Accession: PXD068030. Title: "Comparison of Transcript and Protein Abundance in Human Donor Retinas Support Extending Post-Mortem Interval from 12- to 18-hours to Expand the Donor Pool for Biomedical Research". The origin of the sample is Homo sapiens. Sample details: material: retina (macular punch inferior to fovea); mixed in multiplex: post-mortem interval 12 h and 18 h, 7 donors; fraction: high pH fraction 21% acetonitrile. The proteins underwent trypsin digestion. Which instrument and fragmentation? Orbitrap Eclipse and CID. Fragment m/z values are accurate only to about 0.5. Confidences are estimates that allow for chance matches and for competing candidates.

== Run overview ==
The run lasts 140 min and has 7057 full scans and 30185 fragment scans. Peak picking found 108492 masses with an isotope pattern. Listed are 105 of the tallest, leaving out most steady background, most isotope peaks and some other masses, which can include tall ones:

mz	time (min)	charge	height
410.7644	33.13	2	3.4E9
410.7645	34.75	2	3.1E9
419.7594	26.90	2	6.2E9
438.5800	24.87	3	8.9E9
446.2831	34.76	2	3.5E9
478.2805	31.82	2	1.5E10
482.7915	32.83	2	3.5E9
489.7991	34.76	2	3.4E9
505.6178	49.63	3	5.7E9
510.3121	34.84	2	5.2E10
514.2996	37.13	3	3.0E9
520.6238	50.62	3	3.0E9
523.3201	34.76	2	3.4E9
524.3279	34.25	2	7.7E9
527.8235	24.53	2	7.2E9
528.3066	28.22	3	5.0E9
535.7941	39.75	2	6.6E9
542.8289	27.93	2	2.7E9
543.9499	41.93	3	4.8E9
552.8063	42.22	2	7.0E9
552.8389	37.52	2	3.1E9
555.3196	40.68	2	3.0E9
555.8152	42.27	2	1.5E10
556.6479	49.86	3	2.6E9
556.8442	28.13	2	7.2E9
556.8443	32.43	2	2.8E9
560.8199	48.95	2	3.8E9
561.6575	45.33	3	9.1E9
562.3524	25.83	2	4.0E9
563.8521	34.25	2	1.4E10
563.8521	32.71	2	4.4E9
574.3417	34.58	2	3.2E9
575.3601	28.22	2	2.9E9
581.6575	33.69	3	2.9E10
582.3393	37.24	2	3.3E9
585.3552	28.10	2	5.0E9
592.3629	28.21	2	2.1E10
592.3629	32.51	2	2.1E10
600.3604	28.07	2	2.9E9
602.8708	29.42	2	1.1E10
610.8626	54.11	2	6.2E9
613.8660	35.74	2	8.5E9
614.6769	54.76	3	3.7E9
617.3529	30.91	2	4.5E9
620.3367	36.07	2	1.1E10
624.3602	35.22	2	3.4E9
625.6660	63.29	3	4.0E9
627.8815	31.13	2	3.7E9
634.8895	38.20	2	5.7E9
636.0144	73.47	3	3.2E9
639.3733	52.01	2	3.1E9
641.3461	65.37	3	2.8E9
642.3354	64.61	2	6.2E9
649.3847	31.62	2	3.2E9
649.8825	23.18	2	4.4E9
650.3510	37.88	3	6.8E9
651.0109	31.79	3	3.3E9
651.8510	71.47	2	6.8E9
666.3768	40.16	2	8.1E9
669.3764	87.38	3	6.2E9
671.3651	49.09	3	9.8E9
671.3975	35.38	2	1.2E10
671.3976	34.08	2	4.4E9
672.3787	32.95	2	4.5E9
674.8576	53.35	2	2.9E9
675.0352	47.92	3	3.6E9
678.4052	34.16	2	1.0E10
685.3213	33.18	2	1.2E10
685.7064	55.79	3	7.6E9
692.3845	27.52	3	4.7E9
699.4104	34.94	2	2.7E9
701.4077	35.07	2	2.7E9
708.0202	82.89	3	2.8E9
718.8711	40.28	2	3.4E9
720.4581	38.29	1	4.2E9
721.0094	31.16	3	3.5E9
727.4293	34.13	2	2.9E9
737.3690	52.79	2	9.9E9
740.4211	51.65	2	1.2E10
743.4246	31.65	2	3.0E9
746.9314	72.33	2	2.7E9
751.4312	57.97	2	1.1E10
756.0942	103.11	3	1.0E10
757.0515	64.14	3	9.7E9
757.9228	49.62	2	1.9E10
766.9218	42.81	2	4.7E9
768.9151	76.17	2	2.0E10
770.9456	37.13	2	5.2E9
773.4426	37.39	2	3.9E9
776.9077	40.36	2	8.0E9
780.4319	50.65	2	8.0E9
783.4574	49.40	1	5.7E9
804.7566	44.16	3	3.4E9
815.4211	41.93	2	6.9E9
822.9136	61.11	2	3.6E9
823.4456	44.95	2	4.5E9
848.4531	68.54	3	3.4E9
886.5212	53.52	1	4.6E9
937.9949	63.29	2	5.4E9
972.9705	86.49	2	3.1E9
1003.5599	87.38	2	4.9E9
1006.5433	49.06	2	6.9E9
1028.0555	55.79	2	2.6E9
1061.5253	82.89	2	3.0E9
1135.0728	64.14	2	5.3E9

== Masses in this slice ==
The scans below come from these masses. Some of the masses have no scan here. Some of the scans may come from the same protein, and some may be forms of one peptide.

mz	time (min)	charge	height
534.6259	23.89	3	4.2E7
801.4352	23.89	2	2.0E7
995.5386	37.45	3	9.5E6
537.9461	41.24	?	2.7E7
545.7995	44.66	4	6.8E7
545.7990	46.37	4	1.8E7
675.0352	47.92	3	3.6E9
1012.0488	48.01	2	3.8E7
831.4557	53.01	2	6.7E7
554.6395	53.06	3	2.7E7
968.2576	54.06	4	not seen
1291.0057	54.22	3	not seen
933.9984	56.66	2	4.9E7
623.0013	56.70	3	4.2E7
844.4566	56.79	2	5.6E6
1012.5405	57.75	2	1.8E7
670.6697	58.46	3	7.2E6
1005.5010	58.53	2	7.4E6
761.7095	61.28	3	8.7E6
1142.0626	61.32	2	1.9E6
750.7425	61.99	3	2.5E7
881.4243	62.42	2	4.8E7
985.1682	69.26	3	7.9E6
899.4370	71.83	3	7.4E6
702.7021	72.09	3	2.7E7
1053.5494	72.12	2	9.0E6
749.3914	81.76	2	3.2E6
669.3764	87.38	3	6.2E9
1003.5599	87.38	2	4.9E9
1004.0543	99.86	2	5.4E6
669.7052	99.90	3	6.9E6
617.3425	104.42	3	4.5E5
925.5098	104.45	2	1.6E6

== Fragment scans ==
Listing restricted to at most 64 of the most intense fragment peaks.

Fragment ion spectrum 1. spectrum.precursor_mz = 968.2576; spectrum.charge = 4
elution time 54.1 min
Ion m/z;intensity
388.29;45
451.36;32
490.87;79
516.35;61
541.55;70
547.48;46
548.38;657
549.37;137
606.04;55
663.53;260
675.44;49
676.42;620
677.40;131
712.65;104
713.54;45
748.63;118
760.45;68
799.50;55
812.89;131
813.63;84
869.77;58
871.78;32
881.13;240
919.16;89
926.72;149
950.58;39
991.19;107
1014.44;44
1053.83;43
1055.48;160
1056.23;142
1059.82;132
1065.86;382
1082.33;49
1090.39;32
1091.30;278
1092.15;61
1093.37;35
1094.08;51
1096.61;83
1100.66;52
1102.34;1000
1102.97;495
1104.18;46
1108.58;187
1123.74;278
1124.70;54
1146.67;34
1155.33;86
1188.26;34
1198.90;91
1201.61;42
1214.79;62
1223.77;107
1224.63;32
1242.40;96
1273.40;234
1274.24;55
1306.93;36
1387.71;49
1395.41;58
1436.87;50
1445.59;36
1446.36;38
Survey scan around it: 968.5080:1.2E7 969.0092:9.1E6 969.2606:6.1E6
Proposed peptide: [TMTpro]-ATAQPPTETGESSQAEENIEAVDETK[TMTpro]PK[TMTpro], 99%
From: Neuromodulin (GAP43, P17677)
Annotated peaks: {"y1": 451.36, "y3++": 490.87, "y4++": 541.55, "y5++": 606.04, "y6++": 663.53, "y8++": 748.63, "y9++": 812.89, "y10++": 869.77, "y11++": 926.72, "y12++": 991.19, "y13++": 1055.48, "y14++": 1091.30, "y15++": 1155.33, "y16++": 1198.90, "y17++": 1242.40, "y18++": 1306.93, "y24+++": 1065.86, "y25+++": 1108.58, "b4": 676.42, "b8": 1100.66, "b9": 1201.61, "b11": 1387.71, "b15++": 881.13, "b19++": 1123.74, "b20++": 1188.26, "b21++": 1223.77, "b22++": 1273.40, "b24++": 1395.41, "y25-H2O+++": 1102.34, "b25-H2O++": 1436.87, "y2 or b3": 548.38, "b4 isotope": 677.40}

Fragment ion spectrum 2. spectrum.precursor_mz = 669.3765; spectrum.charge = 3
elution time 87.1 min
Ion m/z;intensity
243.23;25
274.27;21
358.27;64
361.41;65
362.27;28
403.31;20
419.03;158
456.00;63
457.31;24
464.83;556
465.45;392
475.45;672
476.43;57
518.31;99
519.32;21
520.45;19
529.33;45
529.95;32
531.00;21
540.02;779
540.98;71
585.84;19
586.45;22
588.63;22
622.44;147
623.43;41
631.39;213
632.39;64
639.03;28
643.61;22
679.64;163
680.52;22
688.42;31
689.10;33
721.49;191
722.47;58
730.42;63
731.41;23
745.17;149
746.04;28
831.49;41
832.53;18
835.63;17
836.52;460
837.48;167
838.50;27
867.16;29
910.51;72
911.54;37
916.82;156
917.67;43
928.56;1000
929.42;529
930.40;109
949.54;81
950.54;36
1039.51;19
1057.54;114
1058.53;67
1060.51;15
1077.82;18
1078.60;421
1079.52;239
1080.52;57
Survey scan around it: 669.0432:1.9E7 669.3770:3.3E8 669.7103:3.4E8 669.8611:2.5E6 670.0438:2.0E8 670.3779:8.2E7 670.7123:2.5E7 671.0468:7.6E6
Proposed peptide: [TMTpro]-AVFVDLEPTVIDEVR, 99%
From: Tubulin alpha-1A chain (TUBA1A, Q71U36) (or a close relative)
Annotated peaks: {"y2": 274.27, "y3": 403.31, "y4": 518.31, "y5": 631.39, "y6": 730.42, "y7": 831.49, "y8": 928.56, "y8++": 464.83, "y9": 1057.54, "y9++": 529.33, "y11++": 643.61, "b2": 475.45, "b3": 622.44, "b4": 721.49, "b5": 836.52, "b5++": 419.03, "b6": 949.54, "b7": 1078.60, "b7++": 540.02, "b9++": 639.03, "b10++": 688.42, "b11++": 745.17, "b13++": 867.16, "b14++": 916.82, "y8-H2O": 910.51, "b2-H2O": 457.31, "b10-H2O++": 679.64, "b2 isotope": 476.43, "y4 isotope": 519.32, "b3 isotope": 623.43, "y5 isotope": 632.39, "b4 isotope": 722.47, "y6 isotope": 731.41, "y7 isotope": 832.53, "b5 isotope": 837.48, "y8 isotope": 929.42, "b6 isotope": 950.54, "y9 isotope": 1058.53, "b7 isotope": 1079.52}

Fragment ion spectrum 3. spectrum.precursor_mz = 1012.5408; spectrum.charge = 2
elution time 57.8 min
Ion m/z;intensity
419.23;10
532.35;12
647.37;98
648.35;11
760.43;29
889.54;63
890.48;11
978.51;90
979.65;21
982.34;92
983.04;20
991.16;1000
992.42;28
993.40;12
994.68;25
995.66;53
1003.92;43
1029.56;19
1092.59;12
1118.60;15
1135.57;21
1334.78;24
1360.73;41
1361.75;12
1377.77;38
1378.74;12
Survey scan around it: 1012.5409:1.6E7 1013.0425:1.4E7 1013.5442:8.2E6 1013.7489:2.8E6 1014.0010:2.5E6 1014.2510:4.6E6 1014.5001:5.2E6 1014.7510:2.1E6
Proposed peptide: [TMTpro]-NLDIER[Deamidated]PTYTNLNR, 25% / [TMTpro]-NLDIERPTYTN[Deamidated]LNR, 10% / [TMTpro]-NLDIERPTYTNLN[Deamidated]R, 5% / anything else, 60%
Positional isomers that this scan does not fully resolve.
From: Tubulin alpha-1A chain (TUBA1A, Q71U36) (or a close relative), if the peptide is right
Annotated peaks, assuming the first: {"y8": 978.51, "y9": 1135.57, "y11": 1377.77, "b1": 419.23, "b2": 532.35, "b3": 647.37, "b4": 760.43, "b5": 889.54, "y9-NH3": 1118.60, "y11-NH3": 1360.73, "b6-NH3": 1029.56, "b3 isotope": 648.35, "b5 isotope": 890.48, "y8 isotope": 979.65, "y11-NH3 isotope": 1361.75, "y11 isotope": 1378.74}

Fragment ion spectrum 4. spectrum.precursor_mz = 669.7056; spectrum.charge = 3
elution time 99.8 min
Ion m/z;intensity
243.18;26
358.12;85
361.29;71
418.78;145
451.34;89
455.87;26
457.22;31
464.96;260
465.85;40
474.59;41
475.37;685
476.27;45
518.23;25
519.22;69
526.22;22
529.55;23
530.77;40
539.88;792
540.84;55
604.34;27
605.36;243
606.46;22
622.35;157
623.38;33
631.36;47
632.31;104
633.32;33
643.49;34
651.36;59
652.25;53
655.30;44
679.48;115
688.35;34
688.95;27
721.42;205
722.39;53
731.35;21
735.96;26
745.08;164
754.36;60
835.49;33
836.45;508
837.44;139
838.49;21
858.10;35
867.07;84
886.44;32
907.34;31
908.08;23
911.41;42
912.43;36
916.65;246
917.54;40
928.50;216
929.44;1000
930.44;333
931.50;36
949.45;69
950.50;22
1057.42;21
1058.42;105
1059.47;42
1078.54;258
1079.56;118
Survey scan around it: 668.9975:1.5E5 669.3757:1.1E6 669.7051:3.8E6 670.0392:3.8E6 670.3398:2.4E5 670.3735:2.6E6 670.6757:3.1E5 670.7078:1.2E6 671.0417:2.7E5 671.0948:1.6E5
Against scan 2, this peptide measures about 0.99 Da heavier. Shared peaks include that scan's b5++, b6, b7, b7++, b10++, b11++, b13++ and b14++.
Proposed peptide: [TMTpro]-AVFVDLEPTVIDEVR[Deamidated], 85% / anything else, 15%
From: Tubulin alpha-1A chain (TUBA1A, Q71U36) (or a close relative)
Annotated peaks: {"y4": 519.22, "y5": 632.31, "y6": 731.35, "y8": 929.44, "y9": 1058.42, "b2": 475.37, "b3": 622.35, "b4": 721.42, "b5": 836.45, "b5++": 418.78, "b6": 949.45, "b7": 1078.54, "b7++": 539.88, "b10++": 688.35, "b11++": 745.08, "b13++": 867.07, "b14++": 916.65, "y8-H2O": 911.41, "b3-H2O": 604.34, "b3-NH3": 605.36, "b10-H2O++": 679.48, "b2 isotope": 476.27, "b3-NH3 isotope": 606.46, "b3 isotope": 623.38, "y5 isotope": 633.32, "b4 isotope": 722.39, "b5 isotope": 837.44, "y8 isotope": 930.44, "b6 isotope": 950.50, "y9 isotope": 1059.47, "b7 isotope": 1079.56}

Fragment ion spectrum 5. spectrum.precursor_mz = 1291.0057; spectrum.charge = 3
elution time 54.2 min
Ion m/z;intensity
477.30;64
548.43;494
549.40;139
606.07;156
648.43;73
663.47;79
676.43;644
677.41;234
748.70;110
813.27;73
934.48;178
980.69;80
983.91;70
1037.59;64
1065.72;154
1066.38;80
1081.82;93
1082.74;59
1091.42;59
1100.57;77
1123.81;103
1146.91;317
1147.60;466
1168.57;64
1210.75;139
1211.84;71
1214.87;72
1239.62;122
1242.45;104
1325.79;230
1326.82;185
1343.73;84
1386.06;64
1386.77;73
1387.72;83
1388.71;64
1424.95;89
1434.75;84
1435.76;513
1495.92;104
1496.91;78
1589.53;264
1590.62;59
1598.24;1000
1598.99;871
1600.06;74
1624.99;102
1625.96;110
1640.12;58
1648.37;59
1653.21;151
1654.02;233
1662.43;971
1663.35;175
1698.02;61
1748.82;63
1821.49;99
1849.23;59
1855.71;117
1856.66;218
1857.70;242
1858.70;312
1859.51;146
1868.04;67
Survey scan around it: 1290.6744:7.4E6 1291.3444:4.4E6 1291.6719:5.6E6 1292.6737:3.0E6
Relative to scan 1, the neutral mass is about 0.99 Da heavier. Shared peaks include scan 1's b4, b8, b11, y5++, y6++, y8++, y9++ and y17++.
Proposed peptide: [TMTpro]-ATAQPPTETGESSQAEEN[Deamidated]IEAVDETK[TMTpro]PK[TMTpro], 50% / [TMTpro]-ATAQPPTETGESSQ[Deamidated]AEENIEAVDETK[TMTpro]PK[TMTpro], 15% / [TMTpro]-ATAQPPTETGESSQAEENIEAVDETK[TMTpro]PK[TMTpro] isolated at M+1, 5% / anything else, 30%
From: Neuromodulin (GAP43, P17677), if the peptide is right
Annotated peaks, assuming the first: {"y2": 548.43, "y3": 980.69, "y4": 1081.82, "y5": 1210.75, "y5++": 606.07, "y6": 1325.79, "y6++": 663.47, "y7": 1424.95, "y8": 1495.92, "y8++": 748.70, "y9": 1624.99, "y9++": 813.27, "y17++": 1242.45, "y24++": 1598.24, "y26++": 1698.02, "b2": 477.30, "b4": 676.43, "b8": 1100.57, "b11": 1387.72, "y24-H2O++": 1589.53, "a4": 648.43, "y25++ or b26++": 1662.43, "y2 isotope": 549.40, "b4 isotope": 677.41, "y4 isotope": 1082.74, "y5 isotope": 1211.84, "y6 isotope": 1326.82, "b11 isotope": 1388.71, "y8 isotope": 1496.91, "y9 isotope": 1625.96}

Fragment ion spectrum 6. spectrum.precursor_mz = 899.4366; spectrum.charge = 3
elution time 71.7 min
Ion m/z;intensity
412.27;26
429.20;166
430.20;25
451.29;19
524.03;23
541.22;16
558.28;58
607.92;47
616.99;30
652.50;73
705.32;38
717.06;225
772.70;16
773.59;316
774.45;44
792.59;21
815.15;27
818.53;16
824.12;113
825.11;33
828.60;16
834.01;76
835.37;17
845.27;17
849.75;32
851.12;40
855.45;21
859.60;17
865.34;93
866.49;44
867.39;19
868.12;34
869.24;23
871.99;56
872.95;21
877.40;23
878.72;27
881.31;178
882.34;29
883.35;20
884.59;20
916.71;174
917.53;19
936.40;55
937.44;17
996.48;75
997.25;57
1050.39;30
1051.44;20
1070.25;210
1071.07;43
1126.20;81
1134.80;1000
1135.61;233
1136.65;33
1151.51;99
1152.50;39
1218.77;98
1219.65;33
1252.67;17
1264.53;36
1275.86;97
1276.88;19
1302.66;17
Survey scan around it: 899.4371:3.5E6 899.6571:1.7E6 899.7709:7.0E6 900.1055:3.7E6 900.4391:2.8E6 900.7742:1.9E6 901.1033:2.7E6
Proposed peptide: [TMTpro]-AYHEQLSVAEITNAC[Carbamidomethyl]FEPANQ, 99%
From: Tubulin alpha-1A chain (TUBA1A, Q71U36) (or a close relative)
Annotated peaks: {"y4": 429.20, "y5": 558.28, "y6": 705.32, "y7": 865.34, "y8": 936.40, "y9": 1050.39, "y10": 1151.51, "y11": 1264.53, "b8++": 616.99, "b9++": 652.50, "b10++": 717.06, "b11++": 773.59, "b12++": 824.12, "b13++": 881.31, "b14++": 916.71, "b15++": 996.48, "b16++": 1070.25, "b17++": 1134.80, "b19++": 1218.77, "b20++": 1275.86, "y4-NH3": 412.27, "b13-H2O++": 871.99, "y4 isotope": 430.20, "y7 isotope": 866.49, "y8 isotope": 937.44, "y9 isotope": 1051.44, "y10 isotope": 1152.50}

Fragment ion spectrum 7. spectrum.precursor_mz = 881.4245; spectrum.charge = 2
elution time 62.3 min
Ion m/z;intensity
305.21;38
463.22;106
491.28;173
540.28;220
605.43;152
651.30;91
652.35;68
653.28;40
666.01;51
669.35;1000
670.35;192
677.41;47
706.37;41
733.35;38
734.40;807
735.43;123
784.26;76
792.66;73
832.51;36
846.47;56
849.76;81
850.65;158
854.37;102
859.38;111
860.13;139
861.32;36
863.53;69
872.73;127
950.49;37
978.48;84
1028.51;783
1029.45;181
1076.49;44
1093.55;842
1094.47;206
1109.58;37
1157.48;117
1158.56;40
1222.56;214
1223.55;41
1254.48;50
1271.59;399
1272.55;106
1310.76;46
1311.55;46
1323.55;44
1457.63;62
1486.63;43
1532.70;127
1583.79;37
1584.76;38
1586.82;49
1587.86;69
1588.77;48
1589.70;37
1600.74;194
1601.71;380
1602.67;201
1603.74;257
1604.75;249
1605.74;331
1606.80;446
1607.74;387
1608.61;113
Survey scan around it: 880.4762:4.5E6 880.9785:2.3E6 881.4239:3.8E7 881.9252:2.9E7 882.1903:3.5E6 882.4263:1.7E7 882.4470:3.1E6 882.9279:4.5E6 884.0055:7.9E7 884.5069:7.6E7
Proposed peptide: [TMTpro]-WNEPFDETYTR, 99%
From: Serpin B9 (SERPINB9, P50453)
Annotated peaks: {"y4": 540.28, "y5": 669.35, "y6": 784.26, "y8": 1028.51, "y9": 1157.48, "y10": 1271.59, "b1": 491.28, "b2": 605.43, "b3": 734.40, "b5": 978.48, "b6": 1093.55, "b7": 1222.56, "b8": 1323.55, "b9": 1486.63, "b10": 1587.86, "y5-H2O": 651.30, "y10-NH3": 1254.48, "b6-NH3": 1076.49, "a1": 463.22, "a3": 706.37, "a5": 950.49, "precursor-H2O++": 872.73, "y5 isotope": 670.35, "b3 isotope": 735.43, "y8 isotope": 1029.45, "b6 isotope": 1094.47, "y9 isotope": 1158.56, "b7 isotope": 1223.55, "y10 isotope": 1272.55, "b10 isotope": 1588.77}

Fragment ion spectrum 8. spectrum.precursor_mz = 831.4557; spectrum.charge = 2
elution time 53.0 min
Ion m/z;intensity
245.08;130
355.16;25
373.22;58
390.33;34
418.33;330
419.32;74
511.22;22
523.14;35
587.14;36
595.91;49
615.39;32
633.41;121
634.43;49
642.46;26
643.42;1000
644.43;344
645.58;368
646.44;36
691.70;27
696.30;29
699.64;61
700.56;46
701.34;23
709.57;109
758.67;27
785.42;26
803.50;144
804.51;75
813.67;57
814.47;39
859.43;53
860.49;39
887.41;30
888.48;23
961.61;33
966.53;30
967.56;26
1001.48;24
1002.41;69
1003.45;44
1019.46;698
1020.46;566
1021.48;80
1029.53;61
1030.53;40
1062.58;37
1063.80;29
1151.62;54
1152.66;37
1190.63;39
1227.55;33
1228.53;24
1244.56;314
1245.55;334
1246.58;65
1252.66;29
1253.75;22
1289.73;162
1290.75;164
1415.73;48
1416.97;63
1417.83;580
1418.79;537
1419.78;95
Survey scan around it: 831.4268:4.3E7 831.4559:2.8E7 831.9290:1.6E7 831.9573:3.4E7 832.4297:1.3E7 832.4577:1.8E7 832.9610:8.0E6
Proposed peptide: [TMTpro]-ASAVGIGTTQVQPE, 90%
From: MICOS complex subunit MIC60 (IMMT, Q16891)
Annotated peaks: {"y2": 245.08, "y3": 373.22, "y6": 701.34, "y8": 859.43, "y10": 1029.53, "b4": 633.41, "b6": 803.50, "b7": 860.49, "b8": 961.61, "b9": 1062.58, "b10": 1190.63, "b11": 1289.73, "b12": 1417.83, "y3-H2O": 355.16, "b4-H2O": 615.39, "b4 isotope": 634.43, "b6 isotope": 804.51, "y10 isotope": 1030.53, "b11 isotope": 1290.75, "b12 isotope": 1418.79}

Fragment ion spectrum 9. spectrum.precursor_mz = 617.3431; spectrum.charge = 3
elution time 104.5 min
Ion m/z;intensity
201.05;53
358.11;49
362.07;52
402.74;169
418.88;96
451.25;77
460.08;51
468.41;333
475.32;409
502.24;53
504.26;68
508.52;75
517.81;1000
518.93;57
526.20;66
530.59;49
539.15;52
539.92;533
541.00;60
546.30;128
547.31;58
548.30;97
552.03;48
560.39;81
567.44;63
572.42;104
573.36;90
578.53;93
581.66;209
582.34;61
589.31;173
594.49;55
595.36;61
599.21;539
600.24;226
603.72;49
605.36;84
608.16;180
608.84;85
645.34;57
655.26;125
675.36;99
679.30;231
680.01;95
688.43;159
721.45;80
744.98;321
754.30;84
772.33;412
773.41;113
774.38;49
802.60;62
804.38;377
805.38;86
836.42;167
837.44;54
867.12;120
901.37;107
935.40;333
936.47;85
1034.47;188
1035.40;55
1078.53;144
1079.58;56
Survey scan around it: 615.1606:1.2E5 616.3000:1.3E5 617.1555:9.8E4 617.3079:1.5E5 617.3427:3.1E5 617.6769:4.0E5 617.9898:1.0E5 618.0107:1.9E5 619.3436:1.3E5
Against scan 2, the neutral mass is about 156.10 Da lighter. The peaks in common include that scan's b4, b5, b5++, b7, b7++, b10++, b11++ and b13++. Moved by the same mass: that scan's y4 to 362.07 (y3 here), y7 to 675.36 (y6 here), y8 to 772.33 (y7 here), y9 to 901.37 (y8 here).
Proposed peptide: [TMTpro]-AVFVDLEPTVIDEV, 90%
From: Tubulin alpha-1A chain (TUBA1A, Q71U36) (or a close relative)
Annotated peaks: {"y3": 362.07, "y6": 675.36, "y7": 772.33, "y8": 901.37, "b4": 721.45, "b5": 836.42, "b5++": 418.88, "b7": 1078.53, "b7++": 539.92, "b10++": 688.43, "b11++": 744.98, "b12++": 802.60, "b13++": 867.12, "y7-H2O": 754.30, "b2 or y4": 475.32, "b10-H2O++ or y12-H2O++": 679.30, "y7 isotope": 773.41, "b5 isotope": 837.44, "b7 isotope": 1079.58}

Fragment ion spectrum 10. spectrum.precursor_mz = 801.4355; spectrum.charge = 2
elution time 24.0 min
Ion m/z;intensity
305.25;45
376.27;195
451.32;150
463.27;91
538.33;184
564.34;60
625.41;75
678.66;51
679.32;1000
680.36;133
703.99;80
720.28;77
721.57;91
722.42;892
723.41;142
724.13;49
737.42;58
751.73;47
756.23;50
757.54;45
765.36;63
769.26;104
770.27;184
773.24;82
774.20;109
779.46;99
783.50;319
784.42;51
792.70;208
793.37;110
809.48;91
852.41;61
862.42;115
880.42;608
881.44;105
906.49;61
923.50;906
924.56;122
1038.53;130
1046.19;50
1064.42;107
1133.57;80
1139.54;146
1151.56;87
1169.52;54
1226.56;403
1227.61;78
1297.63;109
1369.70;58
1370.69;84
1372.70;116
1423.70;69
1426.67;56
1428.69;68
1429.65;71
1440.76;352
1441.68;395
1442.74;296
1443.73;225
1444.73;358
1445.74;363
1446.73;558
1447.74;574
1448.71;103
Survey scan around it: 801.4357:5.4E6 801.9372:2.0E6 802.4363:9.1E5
Proposed peptide: [TMTpro]-ASTDNSPSSK[TMTpro], 99%
From: Neuromodulin (GAP43, P17677)
Annotated peaks: {"y1": 451.32, "y2": 538.33, "y3": 625.41, "y4": 722.42, "y5": 809.48, "y6": 923.50, "y7": 1038.53, "y8": 1139.54, "y9": 1226.56, "b1": 376.27, "b2": 463.27, "b3": 564.34, "b4": 679.32, "b5": 793.37, "b6": 880.42, "b8": 1064.42, "b9": 1151.56, "y6-NH3": 906.49, "b6-H2O": 862.42, "b9-H2O": 1133.57, "a5": 765.36, "a6": 852.41, "precursor-H2O++": 792.70, "b4 isotope": 680.36, "y4 isotope": 723.41, "b6 isotope": 881.44, "y6 isotope": 924.56, "y9 isotope": 1227.61}

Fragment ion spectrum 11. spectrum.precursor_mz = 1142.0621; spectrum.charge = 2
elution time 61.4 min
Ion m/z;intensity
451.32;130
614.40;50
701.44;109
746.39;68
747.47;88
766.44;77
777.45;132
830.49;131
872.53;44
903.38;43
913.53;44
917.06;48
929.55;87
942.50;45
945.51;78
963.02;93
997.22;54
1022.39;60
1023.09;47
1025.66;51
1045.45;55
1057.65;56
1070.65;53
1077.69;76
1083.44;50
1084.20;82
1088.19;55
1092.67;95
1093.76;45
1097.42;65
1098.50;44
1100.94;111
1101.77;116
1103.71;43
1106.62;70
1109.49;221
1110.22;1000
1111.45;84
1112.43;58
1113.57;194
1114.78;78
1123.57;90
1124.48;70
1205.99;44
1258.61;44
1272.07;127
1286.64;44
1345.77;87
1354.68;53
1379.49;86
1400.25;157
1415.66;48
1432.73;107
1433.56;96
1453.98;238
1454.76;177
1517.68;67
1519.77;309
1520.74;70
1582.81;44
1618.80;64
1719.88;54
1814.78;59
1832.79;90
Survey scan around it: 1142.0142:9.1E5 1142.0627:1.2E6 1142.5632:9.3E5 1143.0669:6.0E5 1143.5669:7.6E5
Proposed peptide: TDSFLTVSSC[Carbamidomethyl]QQVESYK[TMTpro], 99%
From: Protein PTHB1 (BBS9, Q3SYG4)
Annotated peaks: {"y1": 451.32, "y2": 614.40, "y3": 701.44, "y4": 830.49, "y5": 929.55, "y6": 1057.65, "y8": 1345.77, "y9": 1432.73, "y10": 1519.77, "y11": 1618.80, "y12": 1719.88, "y13++": 917.06, "b10": 1098.50, "b12": 1354.68, "b14": 1582.81, "b16": 1832.79, "y9-NH3": 1415.66, "b7-H2O": 746.39, "b16-H2O": 1814.78, "y9 isotope": 1433.56, "y10 isotope": 1520.74}

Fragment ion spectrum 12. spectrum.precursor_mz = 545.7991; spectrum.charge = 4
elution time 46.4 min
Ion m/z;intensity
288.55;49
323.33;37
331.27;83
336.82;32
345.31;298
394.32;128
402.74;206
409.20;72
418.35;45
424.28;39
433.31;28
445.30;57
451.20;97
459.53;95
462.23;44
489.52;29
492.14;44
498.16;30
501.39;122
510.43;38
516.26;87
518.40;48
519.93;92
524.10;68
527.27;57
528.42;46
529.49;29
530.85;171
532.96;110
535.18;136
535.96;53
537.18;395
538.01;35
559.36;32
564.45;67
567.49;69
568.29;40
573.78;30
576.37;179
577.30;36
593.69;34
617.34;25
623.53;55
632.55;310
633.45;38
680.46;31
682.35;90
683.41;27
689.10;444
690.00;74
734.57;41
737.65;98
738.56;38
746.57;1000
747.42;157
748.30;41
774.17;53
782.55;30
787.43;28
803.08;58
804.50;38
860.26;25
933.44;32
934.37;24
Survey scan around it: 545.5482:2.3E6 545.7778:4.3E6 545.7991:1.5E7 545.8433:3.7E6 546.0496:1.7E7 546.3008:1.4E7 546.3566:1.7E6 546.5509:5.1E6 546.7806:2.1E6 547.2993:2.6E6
Proposed peptide: [TMTpro]-RN[Deamidated]LDIERPTYTNLNR, 45% / [TMTpro]-R[Deamidated]NLDIERPTYTNLNR, 45%
Positional isomers that this scan does not fully resolve.
From: Tubulin alpha-1A chain (TUBA1A, Q71U36) (or a close relative)
Annotated peaks, assuming the first: {"y4": 516.26, "y5": 617.34, "y10++": 632.55, "y11++": 689.10, "y12++": 746.57, "y13++": 803.08, "b2": 576.37, "b3++": 345.31, "b4": 804.50, "b4++": 402.74, "b5++ or y11+++": 459.53, "b2 isotope": 577.30}

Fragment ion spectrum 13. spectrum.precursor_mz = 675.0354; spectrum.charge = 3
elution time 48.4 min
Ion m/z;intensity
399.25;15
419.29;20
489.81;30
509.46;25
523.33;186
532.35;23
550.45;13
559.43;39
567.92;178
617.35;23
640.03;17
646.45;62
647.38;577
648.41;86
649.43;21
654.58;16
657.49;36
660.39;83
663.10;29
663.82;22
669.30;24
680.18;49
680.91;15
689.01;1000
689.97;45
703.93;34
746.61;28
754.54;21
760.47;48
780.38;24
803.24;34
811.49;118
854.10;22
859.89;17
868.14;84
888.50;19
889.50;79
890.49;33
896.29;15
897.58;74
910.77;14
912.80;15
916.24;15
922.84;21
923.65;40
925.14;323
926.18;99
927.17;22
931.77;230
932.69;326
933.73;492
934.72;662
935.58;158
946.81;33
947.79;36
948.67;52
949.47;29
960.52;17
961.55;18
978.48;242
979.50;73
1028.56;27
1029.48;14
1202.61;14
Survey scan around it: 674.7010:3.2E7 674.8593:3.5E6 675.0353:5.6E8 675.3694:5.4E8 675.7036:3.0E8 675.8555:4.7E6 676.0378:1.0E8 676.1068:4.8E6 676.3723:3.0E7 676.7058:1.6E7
Proposed peptide: [TMTpro]-NLDIERPTYTNLNR, 99%
From: Tubulin alpha-1A chain (TUBA1A, Q71U36) (or a close relative)
Annotated peaks: {"y5": 617.35, "y6": 780.38, "y8": 978.48, "y8++": 489.81, "y9++": 567.92, "y11++": 689.01, "y12++": 746.61, "b1": 419.29, "b2": 532.35, "b3": 647.38, "b4": 760.47, "b5": 889.50, "b6++": 523.33, "b9++": 703.93, "b10++": 754.54, "b11++": 811.49, "b12++": 868.14, "b13++": 925.14, "b6-NH3": 1028.56, "b3 isotope": 648.41, "b5 isotope": 890.49, "y8 isotope": 979.50, "b6-NH3 isotope": 1029.48}

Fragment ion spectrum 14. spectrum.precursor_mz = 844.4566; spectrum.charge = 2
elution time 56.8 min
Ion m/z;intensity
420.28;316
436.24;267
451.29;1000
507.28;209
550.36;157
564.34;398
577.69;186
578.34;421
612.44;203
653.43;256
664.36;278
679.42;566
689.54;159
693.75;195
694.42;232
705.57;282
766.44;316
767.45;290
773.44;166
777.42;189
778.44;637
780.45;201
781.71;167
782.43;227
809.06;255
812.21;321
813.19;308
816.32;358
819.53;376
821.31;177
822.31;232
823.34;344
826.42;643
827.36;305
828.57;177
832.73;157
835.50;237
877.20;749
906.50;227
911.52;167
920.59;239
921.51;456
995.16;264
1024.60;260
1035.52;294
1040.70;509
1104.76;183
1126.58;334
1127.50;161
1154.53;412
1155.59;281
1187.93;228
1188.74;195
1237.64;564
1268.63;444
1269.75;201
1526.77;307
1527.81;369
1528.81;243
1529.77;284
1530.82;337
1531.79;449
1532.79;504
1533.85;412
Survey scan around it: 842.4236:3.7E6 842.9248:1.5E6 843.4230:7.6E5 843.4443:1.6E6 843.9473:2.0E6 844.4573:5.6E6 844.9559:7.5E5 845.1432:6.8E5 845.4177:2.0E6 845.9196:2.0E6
Proposed peptide: [TMTpro]-DLMLEESDK[TMTpro], 99%
From: DnaJ homolog subfamily C member 12 (DNAJC12, Q9UKB3)
Annotated peaks: {"y1": 451.29, "y3": 653.43, "y4": 782.43, "y5": 911.52, "y6": 1024.60, "y7++": 578.34, "y8": 1268.63, "b1": 420.28, "b3": 664.36, "b4": 777.42, "b5": 906.50, "b6": 1035.52, "b8": 1237.64, "precursor-H2O++": 835.50, "y8 isotope": 1269.75}

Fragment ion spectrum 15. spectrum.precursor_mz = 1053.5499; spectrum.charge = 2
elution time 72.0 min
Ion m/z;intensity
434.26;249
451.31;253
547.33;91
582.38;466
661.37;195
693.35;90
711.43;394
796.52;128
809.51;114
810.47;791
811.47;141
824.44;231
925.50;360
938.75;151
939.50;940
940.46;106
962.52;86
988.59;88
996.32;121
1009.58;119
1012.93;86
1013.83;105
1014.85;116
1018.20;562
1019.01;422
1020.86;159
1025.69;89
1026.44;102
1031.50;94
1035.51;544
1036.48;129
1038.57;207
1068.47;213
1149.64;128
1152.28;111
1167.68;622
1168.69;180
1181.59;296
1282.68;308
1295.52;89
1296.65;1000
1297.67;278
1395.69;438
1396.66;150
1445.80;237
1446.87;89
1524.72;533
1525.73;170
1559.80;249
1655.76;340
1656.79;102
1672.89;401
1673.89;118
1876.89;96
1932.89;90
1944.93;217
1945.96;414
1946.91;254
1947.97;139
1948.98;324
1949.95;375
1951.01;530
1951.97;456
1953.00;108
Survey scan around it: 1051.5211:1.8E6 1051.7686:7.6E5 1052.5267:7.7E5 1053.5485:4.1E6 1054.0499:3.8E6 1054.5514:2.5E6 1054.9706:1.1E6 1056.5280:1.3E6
Proposed peptide: [TMTpro]-ELNYDELDVEMK[TMTpro], 99%
From: Protein PTHB1 (BBS9, Q3SYG4)
Annotated peaks: {"y1": 451.31, "y2": 582.38, "y3": 711.43, "y4": 810.47, "y5": 925.50, "y6": 1038.57, "y7": 1167.68, "y8": 1282.68, "y9": 1445.80, "y10": 1559.80, "y11": 1672.89, "b1": 434.26, "b2": 547.33, "b3": 661.37, "b4": 824.44, "b5": 939.50, "b6": 1068.47, "b7": 1181.59, "b8": 1296.65, "b9": 1395.69, "b10": 1524.72, "b11": 1655.76, "y3-H2O": 693.35, "y7-H2O": 1149.64, "a4": 796.52, "y4 isotope": 811.47, "b5 isotope": 940.46, "y7 isotope": 1168.69, "b8 isotope": 1297.67, "b9 isotope": 1396.66, "y9 isotope": 1446.87, "b10 isotope": 1525.73, "b11 isotope": 1656.79, "y11 isotope": 1673.89}

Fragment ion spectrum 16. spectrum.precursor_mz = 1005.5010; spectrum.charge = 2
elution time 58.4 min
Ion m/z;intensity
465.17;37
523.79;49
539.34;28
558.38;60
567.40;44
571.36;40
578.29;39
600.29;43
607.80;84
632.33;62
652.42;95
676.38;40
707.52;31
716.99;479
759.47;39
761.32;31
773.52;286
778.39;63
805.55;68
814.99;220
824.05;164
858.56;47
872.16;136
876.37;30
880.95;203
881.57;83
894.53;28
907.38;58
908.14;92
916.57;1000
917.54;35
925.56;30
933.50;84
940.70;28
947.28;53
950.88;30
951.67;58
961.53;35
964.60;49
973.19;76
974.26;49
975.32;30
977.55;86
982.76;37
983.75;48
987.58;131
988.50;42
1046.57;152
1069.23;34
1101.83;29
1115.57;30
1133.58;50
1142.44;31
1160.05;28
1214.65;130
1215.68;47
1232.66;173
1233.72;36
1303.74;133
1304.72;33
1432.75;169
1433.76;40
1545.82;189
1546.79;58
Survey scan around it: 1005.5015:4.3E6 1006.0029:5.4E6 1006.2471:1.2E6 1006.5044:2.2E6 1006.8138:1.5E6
Against scan 6, this peptide measures about 686.30 Da lighter. Shared peaks include that scan's b9++, b10++, b11++, b12++ and b13++. Moved by the same mass: scan 6's y10 to 465.17 (y4 here), y11 to 578.29 (y5 here).
Proposed peptide: [TMTpro]-AYHEQLSVAEITNAC[Carbamidomethyl], 99%
From: Tubulin alpha-1A chain (TUBA1A, Q71U36) (or a close relative)
Annotated peaks: {"y4": 465.17, "y5": 578.29, "y7": 778.39, "y9": 964.60, "b2": 539.34, "b3": 676.38, "b4": 805.55, "b5": 933.50, "b6": 1046.57, "b7": 1133.58, "b8": 1232.66, "b9": 1303.74, "b9++": 652.42, "b10": 1432.75, "b10++": 716.99, "b11": 1545.82, "b11++": 773.52, "b12++": 824.05, "b13++": 880.95, "y7-NH3": 761.32, "b7-H2O": 1115.57, "b8-H2O": 1214.65, "b12-H2O++": 814.99, "b13-H2O++": 872.16, "b14++ or b5-NH3": 916.57, "b8 isotope": 1233.72, "b9 isotope": 1304.72, "b10 isotope": 1433.76, "b11 isotope": 1546.79}

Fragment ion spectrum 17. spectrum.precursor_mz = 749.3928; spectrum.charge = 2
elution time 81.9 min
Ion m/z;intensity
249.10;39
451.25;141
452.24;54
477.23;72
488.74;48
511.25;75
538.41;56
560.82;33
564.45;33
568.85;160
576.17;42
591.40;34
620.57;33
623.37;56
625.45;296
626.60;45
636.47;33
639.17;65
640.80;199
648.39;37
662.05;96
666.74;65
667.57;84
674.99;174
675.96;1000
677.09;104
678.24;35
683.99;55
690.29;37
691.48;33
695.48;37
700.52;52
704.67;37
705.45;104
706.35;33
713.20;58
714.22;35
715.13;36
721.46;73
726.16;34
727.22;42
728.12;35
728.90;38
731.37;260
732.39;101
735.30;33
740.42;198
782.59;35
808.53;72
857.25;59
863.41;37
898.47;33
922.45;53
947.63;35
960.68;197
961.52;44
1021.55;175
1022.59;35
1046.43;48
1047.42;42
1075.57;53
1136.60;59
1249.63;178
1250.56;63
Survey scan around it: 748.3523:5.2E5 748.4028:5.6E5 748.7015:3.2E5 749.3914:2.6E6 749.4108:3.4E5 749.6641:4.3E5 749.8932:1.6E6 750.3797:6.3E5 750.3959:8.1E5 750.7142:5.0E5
Proposed peptide: [TMTpro]-FDGALNVDLTE, 99%
From: Tubulin alpha-1A chain (TUBA1A, Q71U36) (or a close relative)
Annotated peaks: {"y2": 249.10, "y4": 477.23, "y6": 690.29, "y10": 1046.43, "b4": 695.48, "b5": 808.53, "b6": 922.45, "b7": 1021.55, "b8": 1136.60, "b9": 1249.63, "precursor-H2O++": 740.42, "b7 isotope": 1022.59, "b9 isotope": 1250.56}

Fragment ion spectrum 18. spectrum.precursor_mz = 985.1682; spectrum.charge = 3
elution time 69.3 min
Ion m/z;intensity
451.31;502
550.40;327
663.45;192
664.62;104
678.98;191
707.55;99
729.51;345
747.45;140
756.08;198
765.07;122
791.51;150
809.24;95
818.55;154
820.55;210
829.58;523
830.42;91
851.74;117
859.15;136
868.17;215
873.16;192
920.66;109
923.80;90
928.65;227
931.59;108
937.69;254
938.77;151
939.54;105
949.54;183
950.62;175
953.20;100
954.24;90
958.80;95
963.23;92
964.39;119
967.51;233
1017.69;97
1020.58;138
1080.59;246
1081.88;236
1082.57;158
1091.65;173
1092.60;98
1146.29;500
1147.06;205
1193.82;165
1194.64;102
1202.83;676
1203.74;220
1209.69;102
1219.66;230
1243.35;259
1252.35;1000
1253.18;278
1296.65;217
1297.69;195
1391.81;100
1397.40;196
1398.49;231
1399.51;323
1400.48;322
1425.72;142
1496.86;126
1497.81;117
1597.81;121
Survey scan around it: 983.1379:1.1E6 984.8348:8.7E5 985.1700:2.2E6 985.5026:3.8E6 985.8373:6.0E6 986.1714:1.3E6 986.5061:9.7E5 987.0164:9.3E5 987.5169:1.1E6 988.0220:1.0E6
Proposed peptide: [TMTpro]-ELAEAMAAQHTAESEC[Carbamidomethyl]EQLVK[TMTpro], 99%
From: Nuclear mitotic apparatus protein 1 (NUMA1, Q14980)
Annotated peaks: {"y1": 451.31, "y2": 550.40, "y3": 663.45, "y4": 791.51, "y5": 920.66, "y6": 1080.59, "y7": 1209.69, "y8": 1296.65, "y9": 1425.72, "y10": 1496.86, "y11": 1597.81, "y12++": 868.17, "y14++": 967.51, "b4": 747.45, "b5": 818.55, "b6": 949.54, "b7": 1020.58, "b8": 1091.65, "b9": 1219.66, "b10++": 678.98, "b11++": 729.51, "b12++": 765.07, "b13++": 829.58, "b14++": 873.16, "b15++": 937.69, "b16++": 1017.69, "b17++": 1081.88, "b18++": 1146.29, "b19++": 1202.83, "b20++": 1252.35, "b12-H2O++": 756.08, "b13-H2O++": 820.55, "b15-H2O++": 928.65, "y3 isotope": 664.62, "b8 isotope": 1092.60, "y8 isotope": 1297.69, "y10 isotope": 1497.81}

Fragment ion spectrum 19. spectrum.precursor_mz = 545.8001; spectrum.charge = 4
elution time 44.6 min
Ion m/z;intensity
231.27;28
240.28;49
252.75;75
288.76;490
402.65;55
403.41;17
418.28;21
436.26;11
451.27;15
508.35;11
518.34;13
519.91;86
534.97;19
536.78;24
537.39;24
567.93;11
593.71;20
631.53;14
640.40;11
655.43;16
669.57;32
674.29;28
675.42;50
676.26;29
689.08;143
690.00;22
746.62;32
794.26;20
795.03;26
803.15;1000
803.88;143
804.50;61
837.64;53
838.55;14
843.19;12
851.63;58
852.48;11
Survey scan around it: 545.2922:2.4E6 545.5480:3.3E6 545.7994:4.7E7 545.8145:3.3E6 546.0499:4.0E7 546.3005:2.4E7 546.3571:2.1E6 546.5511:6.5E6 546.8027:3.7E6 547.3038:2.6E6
Proposed peptide: [TMTpro]-R[Deamidated]NLDIERPTYTNLNR, 10% / [TMTpro]-RNLDIERPTYTNLN[Deamidated]R, 10% / [TMTpro]-RN[Deamidated]LDIERPTYTNLNR, 10% / anything else, 70%
Positional isomers that this scan does not fully resolve.
From: Tubulin alpha-1A chain (TUBA1A, Q71U36) (or a close relative), if the peptide is right
Annotated peaks, assuming the first: {"y13++": 803.15, "b4": 804.50, "b4++": 402.65, "b2++ or y2": 288.76, "y11++ or b3": 689.08}

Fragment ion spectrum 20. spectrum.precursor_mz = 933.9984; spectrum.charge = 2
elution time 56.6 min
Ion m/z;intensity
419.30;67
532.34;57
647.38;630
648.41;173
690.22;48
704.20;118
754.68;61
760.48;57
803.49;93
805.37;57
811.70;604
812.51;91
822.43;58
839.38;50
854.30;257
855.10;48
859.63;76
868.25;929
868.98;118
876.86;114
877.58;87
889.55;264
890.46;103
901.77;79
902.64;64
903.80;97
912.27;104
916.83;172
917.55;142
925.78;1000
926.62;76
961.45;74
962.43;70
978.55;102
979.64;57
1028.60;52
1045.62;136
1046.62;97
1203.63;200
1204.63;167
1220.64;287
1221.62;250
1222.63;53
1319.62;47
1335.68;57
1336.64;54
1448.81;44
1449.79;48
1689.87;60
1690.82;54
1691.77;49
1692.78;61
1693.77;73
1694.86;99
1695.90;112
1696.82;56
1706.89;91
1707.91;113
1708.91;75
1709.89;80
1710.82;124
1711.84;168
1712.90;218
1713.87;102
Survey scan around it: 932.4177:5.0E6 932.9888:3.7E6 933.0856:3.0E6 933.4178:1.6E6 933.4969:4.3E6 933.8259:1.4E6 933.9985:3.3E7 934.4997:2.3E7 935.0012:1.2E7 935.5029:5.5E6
Compared with scan 13, this peptide measures about 156.10 Da lighter. Recurring here: scan 13's b1, b2, b3, b4, b5, b9++, b11++ and b12++. Shifted by that mass: scan 13's y8 to 822.43 (y7 here).
Proposed peptide: [TMTpro]-NLDIERPTYTNLN, 99%
From: Tubulin alpha-1A chain (TUBA1A, Q71U36) (or a close relative)
Annotated peaks: {"y7": 822.43, "y8": 978.55, "y10": 1220.64, "y11": 1335.68, "y12": 1448.81, "b1": 419.30, "b2": 532.34, "b3": 647.38, "b4": 760.48, "b5": 889.55, "b6": 1045.62, "b9++": 704.20, "b11++": 811.70, "b12++": 868.25, "y7-NH3": 805.37, "y8-NH3": 961.45, "y10-NH3": 1203.63, "b6-NH3": 1028.60, "a12": 1706.89, "b3 isotope": 648.41, "b5 isotope": 890.46, "y8 isotope": 979.64, "b6 isotope": 1046.62, "y10-NH3 isotope": 1204.63, "y10 isotope": 1221.62, "y11 isotope": 1336.64, "y12 isotope": 1449.79}

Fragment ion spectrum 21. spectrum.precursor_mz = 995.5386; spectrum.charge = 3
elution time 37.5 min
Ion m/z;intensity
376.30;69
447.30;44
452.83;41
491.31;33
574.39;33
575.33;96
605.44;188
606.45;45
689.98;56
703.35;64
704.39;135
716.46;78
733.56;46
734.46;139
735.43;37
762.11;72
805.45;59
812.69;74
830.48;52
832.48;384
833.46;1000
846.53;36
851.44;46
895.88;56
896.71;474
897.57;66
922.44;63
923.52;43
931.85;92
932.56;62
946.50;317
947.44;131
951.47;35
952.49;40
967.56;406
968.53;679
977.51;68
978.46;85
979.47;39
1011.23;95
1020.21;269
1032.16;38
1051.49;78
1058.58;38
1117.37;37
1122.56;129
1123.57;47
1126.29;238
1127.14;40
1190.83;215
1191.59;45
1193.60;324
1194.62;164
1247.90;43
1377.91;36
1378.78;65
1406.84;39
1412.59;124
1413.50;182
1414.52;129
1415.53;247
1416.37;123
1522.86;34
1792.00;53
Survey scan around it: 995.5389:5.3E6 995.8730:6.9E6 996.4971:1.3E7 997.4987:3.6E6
Proposed peptide: [TMTpro]-GEGTTTAEAAPATGSK[TMTpro]PDEPGK[TMTpro], 99%
From: Neuromodulin (GAP43, P17677)
Annotated peaks: {"y3": 605.44, "y4": 734.46, "y6": 946.50, "y7": 1378.78, "y7++": 689.98, "y8++": 733.56, "y9": 1522.86, "y9++": 762.11, "y12": 1792.00, "y12++": 896.71, "y13++": 931.85, "y14++": 967.56, "y15++": 1032.16, "y20++": 1247.90, "b2": 491.31, "b6": 851.44, "b7": 922.44, "b8": 1051.49, "b9": 1122.56, "b10": 1193.60, "b16++": 1020.21, "b18++": 1126.29, "b19++": 1190.83, "y4-H2O": 716.46, "y16-H2O++": 1058.58, "b6-H2O": 833.46, "b16-H2O++": 1011.23, "y20+++ or y5-NH3": 832.48, "y3 isotope": 606.45, "y4 isotope": 735.43, "b7 isotope": 923.52, "y6 isotope": 947.44, "b9 isotope": 1123.57, "b10 isotope": 1194.62}

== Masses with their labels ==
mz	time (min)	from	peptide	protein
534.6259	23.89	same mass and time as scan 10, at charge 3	[TMTpro]-ASTDNSPSSK[TMTpro]	GAP43
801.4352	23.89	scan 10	[TMTpro]-ASTDNSPSSK[TMTpro]	GAP43
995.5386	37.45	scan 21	[TMTpro]-GEGTTTAEAAPATGSK[TMTpro]PDEPGK[TMTpro]	GAP43
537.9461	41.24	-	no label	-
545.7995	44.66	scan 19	[TMTpro]-R[Deamidated]NLDIERPTYTNLNR (only a guess)	TUBA1A (or a close relative), if the peptide is right
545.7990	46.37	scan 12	[TMTpro]-RN[Deamidated]LDIERPTYTNLNR (site uncertain)	TUBA1A (or a close relative)
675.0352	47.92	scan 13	[TMTpro]-NLDIERPTYTNLNR	TUBA1A (or a close relative)
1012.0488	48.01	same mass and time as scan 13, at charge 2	[TMTpro]-NLDIERPTYTNLNR	TUBA1A (or a close relative)
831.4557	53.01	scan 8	[TMTpro]-ASAVGIGTTQVQPE	IMMT
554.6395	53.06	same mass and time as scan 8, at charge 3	[TMTpro]-ASAVGIGTTQVQPE	IMMT
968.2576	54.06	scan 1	[TMTpro]-ATAQPPTETGESSQAEENIEAVDETK[TMTpro]PK[TMTpro]	GAP43
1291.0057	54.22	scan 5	[TMTpro]-ATAQPPTETGESSQAEEN[Deamidated]IEAVDETK[TMTpro]PK[TMTpro] (uncertain)	GAP43, if the peptide is right
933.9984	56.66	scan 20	[TMTpro]-NLDIERPTYTNLN	TUBA1A (or a close relative)
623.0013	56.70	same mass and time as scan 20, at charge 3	[TMTpro]-NLDIERPTYTNLN	TUBA1A (or a close relative)
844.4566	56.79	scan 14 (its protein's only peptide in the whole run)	[TMTpro]-DLMLEESDK[TMTpro]	DNAJC12 (rests on one peptide)
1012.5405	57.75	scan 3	[TMTpro]-NLDIER[Deamidated]PTYTNLNR (only a guess)	TUBA1A (or a close relative), if the peptide is right
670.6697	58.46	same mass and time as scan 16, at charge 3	[TMTpro]-AYHEQLSVAEITNAC[Carbamidomethyl]	TUBA1A (or a close relative)
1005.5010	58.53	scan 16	[TMTpro]-AYHEQLSVAEITNAC[Carbamidomethyl]	TUBA1A (or a close relative)
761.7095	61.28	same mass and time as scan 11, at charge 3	TDSFLTVSSC[Carbamidomethyl]QQVESYK[TMTpro]	BBS9
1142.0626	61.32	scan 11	TDSFLTVSSC[Carbamidomethyl]QQVESYK[TMTpro]	BBS9
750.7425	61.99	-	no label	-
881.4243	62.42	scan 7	[TMTpro]-WNEPFDETYTR	SERPINB9
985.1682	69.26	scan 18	[TMTpro]-ELAEAMAAQHTAESEC[Carbamidomethyl]EQLVK[TMTpro]	NUMA1
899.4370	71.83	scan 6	[TMTpro]-AYHEQLSVAEITNAC[Carbamidomethyl]FEPANQ	TUBA1A (or a close relative)
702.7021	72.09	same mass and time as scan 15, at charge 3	[TMTpro]-ELNYDELDVEMK[TMTpro]	BBS9
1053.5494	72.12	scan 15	[TMTpro]-ELNYDELDVEMK[TMTpro]	BBS9
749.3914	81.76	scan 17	[TMTpro]-FDGALNVDLTE	TUBA1A (or a close relative)
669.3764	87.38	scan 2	[TMTpro]-AVFVDLEPTVIDEVR	TUBA1A (or a close relative)
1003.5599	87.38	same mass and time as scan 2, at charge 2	[TMTpro]-AVFVDLEPTVIDEVR	TUBA1A (or a close relative)
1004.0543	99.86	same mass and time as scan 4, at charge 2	[TMTpro]-AVFVDLEPTVIDEVR[Deamidated]	TUBA1A (or a close relative)
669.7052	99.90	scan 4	[TMTpro]-AVFVDLEPTVIDEVR[Deamidated]	TUBA1A (or a close relative)
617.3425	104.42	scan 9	[TMTpro]-AVFVDLEPTVIDEV	TUBA1A (or a close relative)
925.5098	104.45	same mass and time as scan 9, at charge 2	[TMTpro]-AVFVDLEPTVIDEV	TUBA1A (or a close relative)

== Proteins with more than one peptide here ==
- Scans 1, 10 and 21: 3 peptides of Neuromodulin (GAP43, P17677). These scans cover residues 82-103, 146-155 and 191-218 of its 238 residues. Scan 5 may belong here too.
- Scans 2, 4, 6, 9, 12, 13, 16, 17 and 20: 8 peptides of Tubulin alpha-1A chain (TUBA1A, Q71U36). These scans cover residues 65-79, 215-229, 244-254 and 281-301 of its 451 residues. Each could also come from a close relative. Scans 3 and 19 may belong here too.
- Scans 11 and 15: 2 peptides of Protein PTHB1 (BBS9, Q3SYG4). These scans cover residues 190-206 and 375-386 of its 887 residues.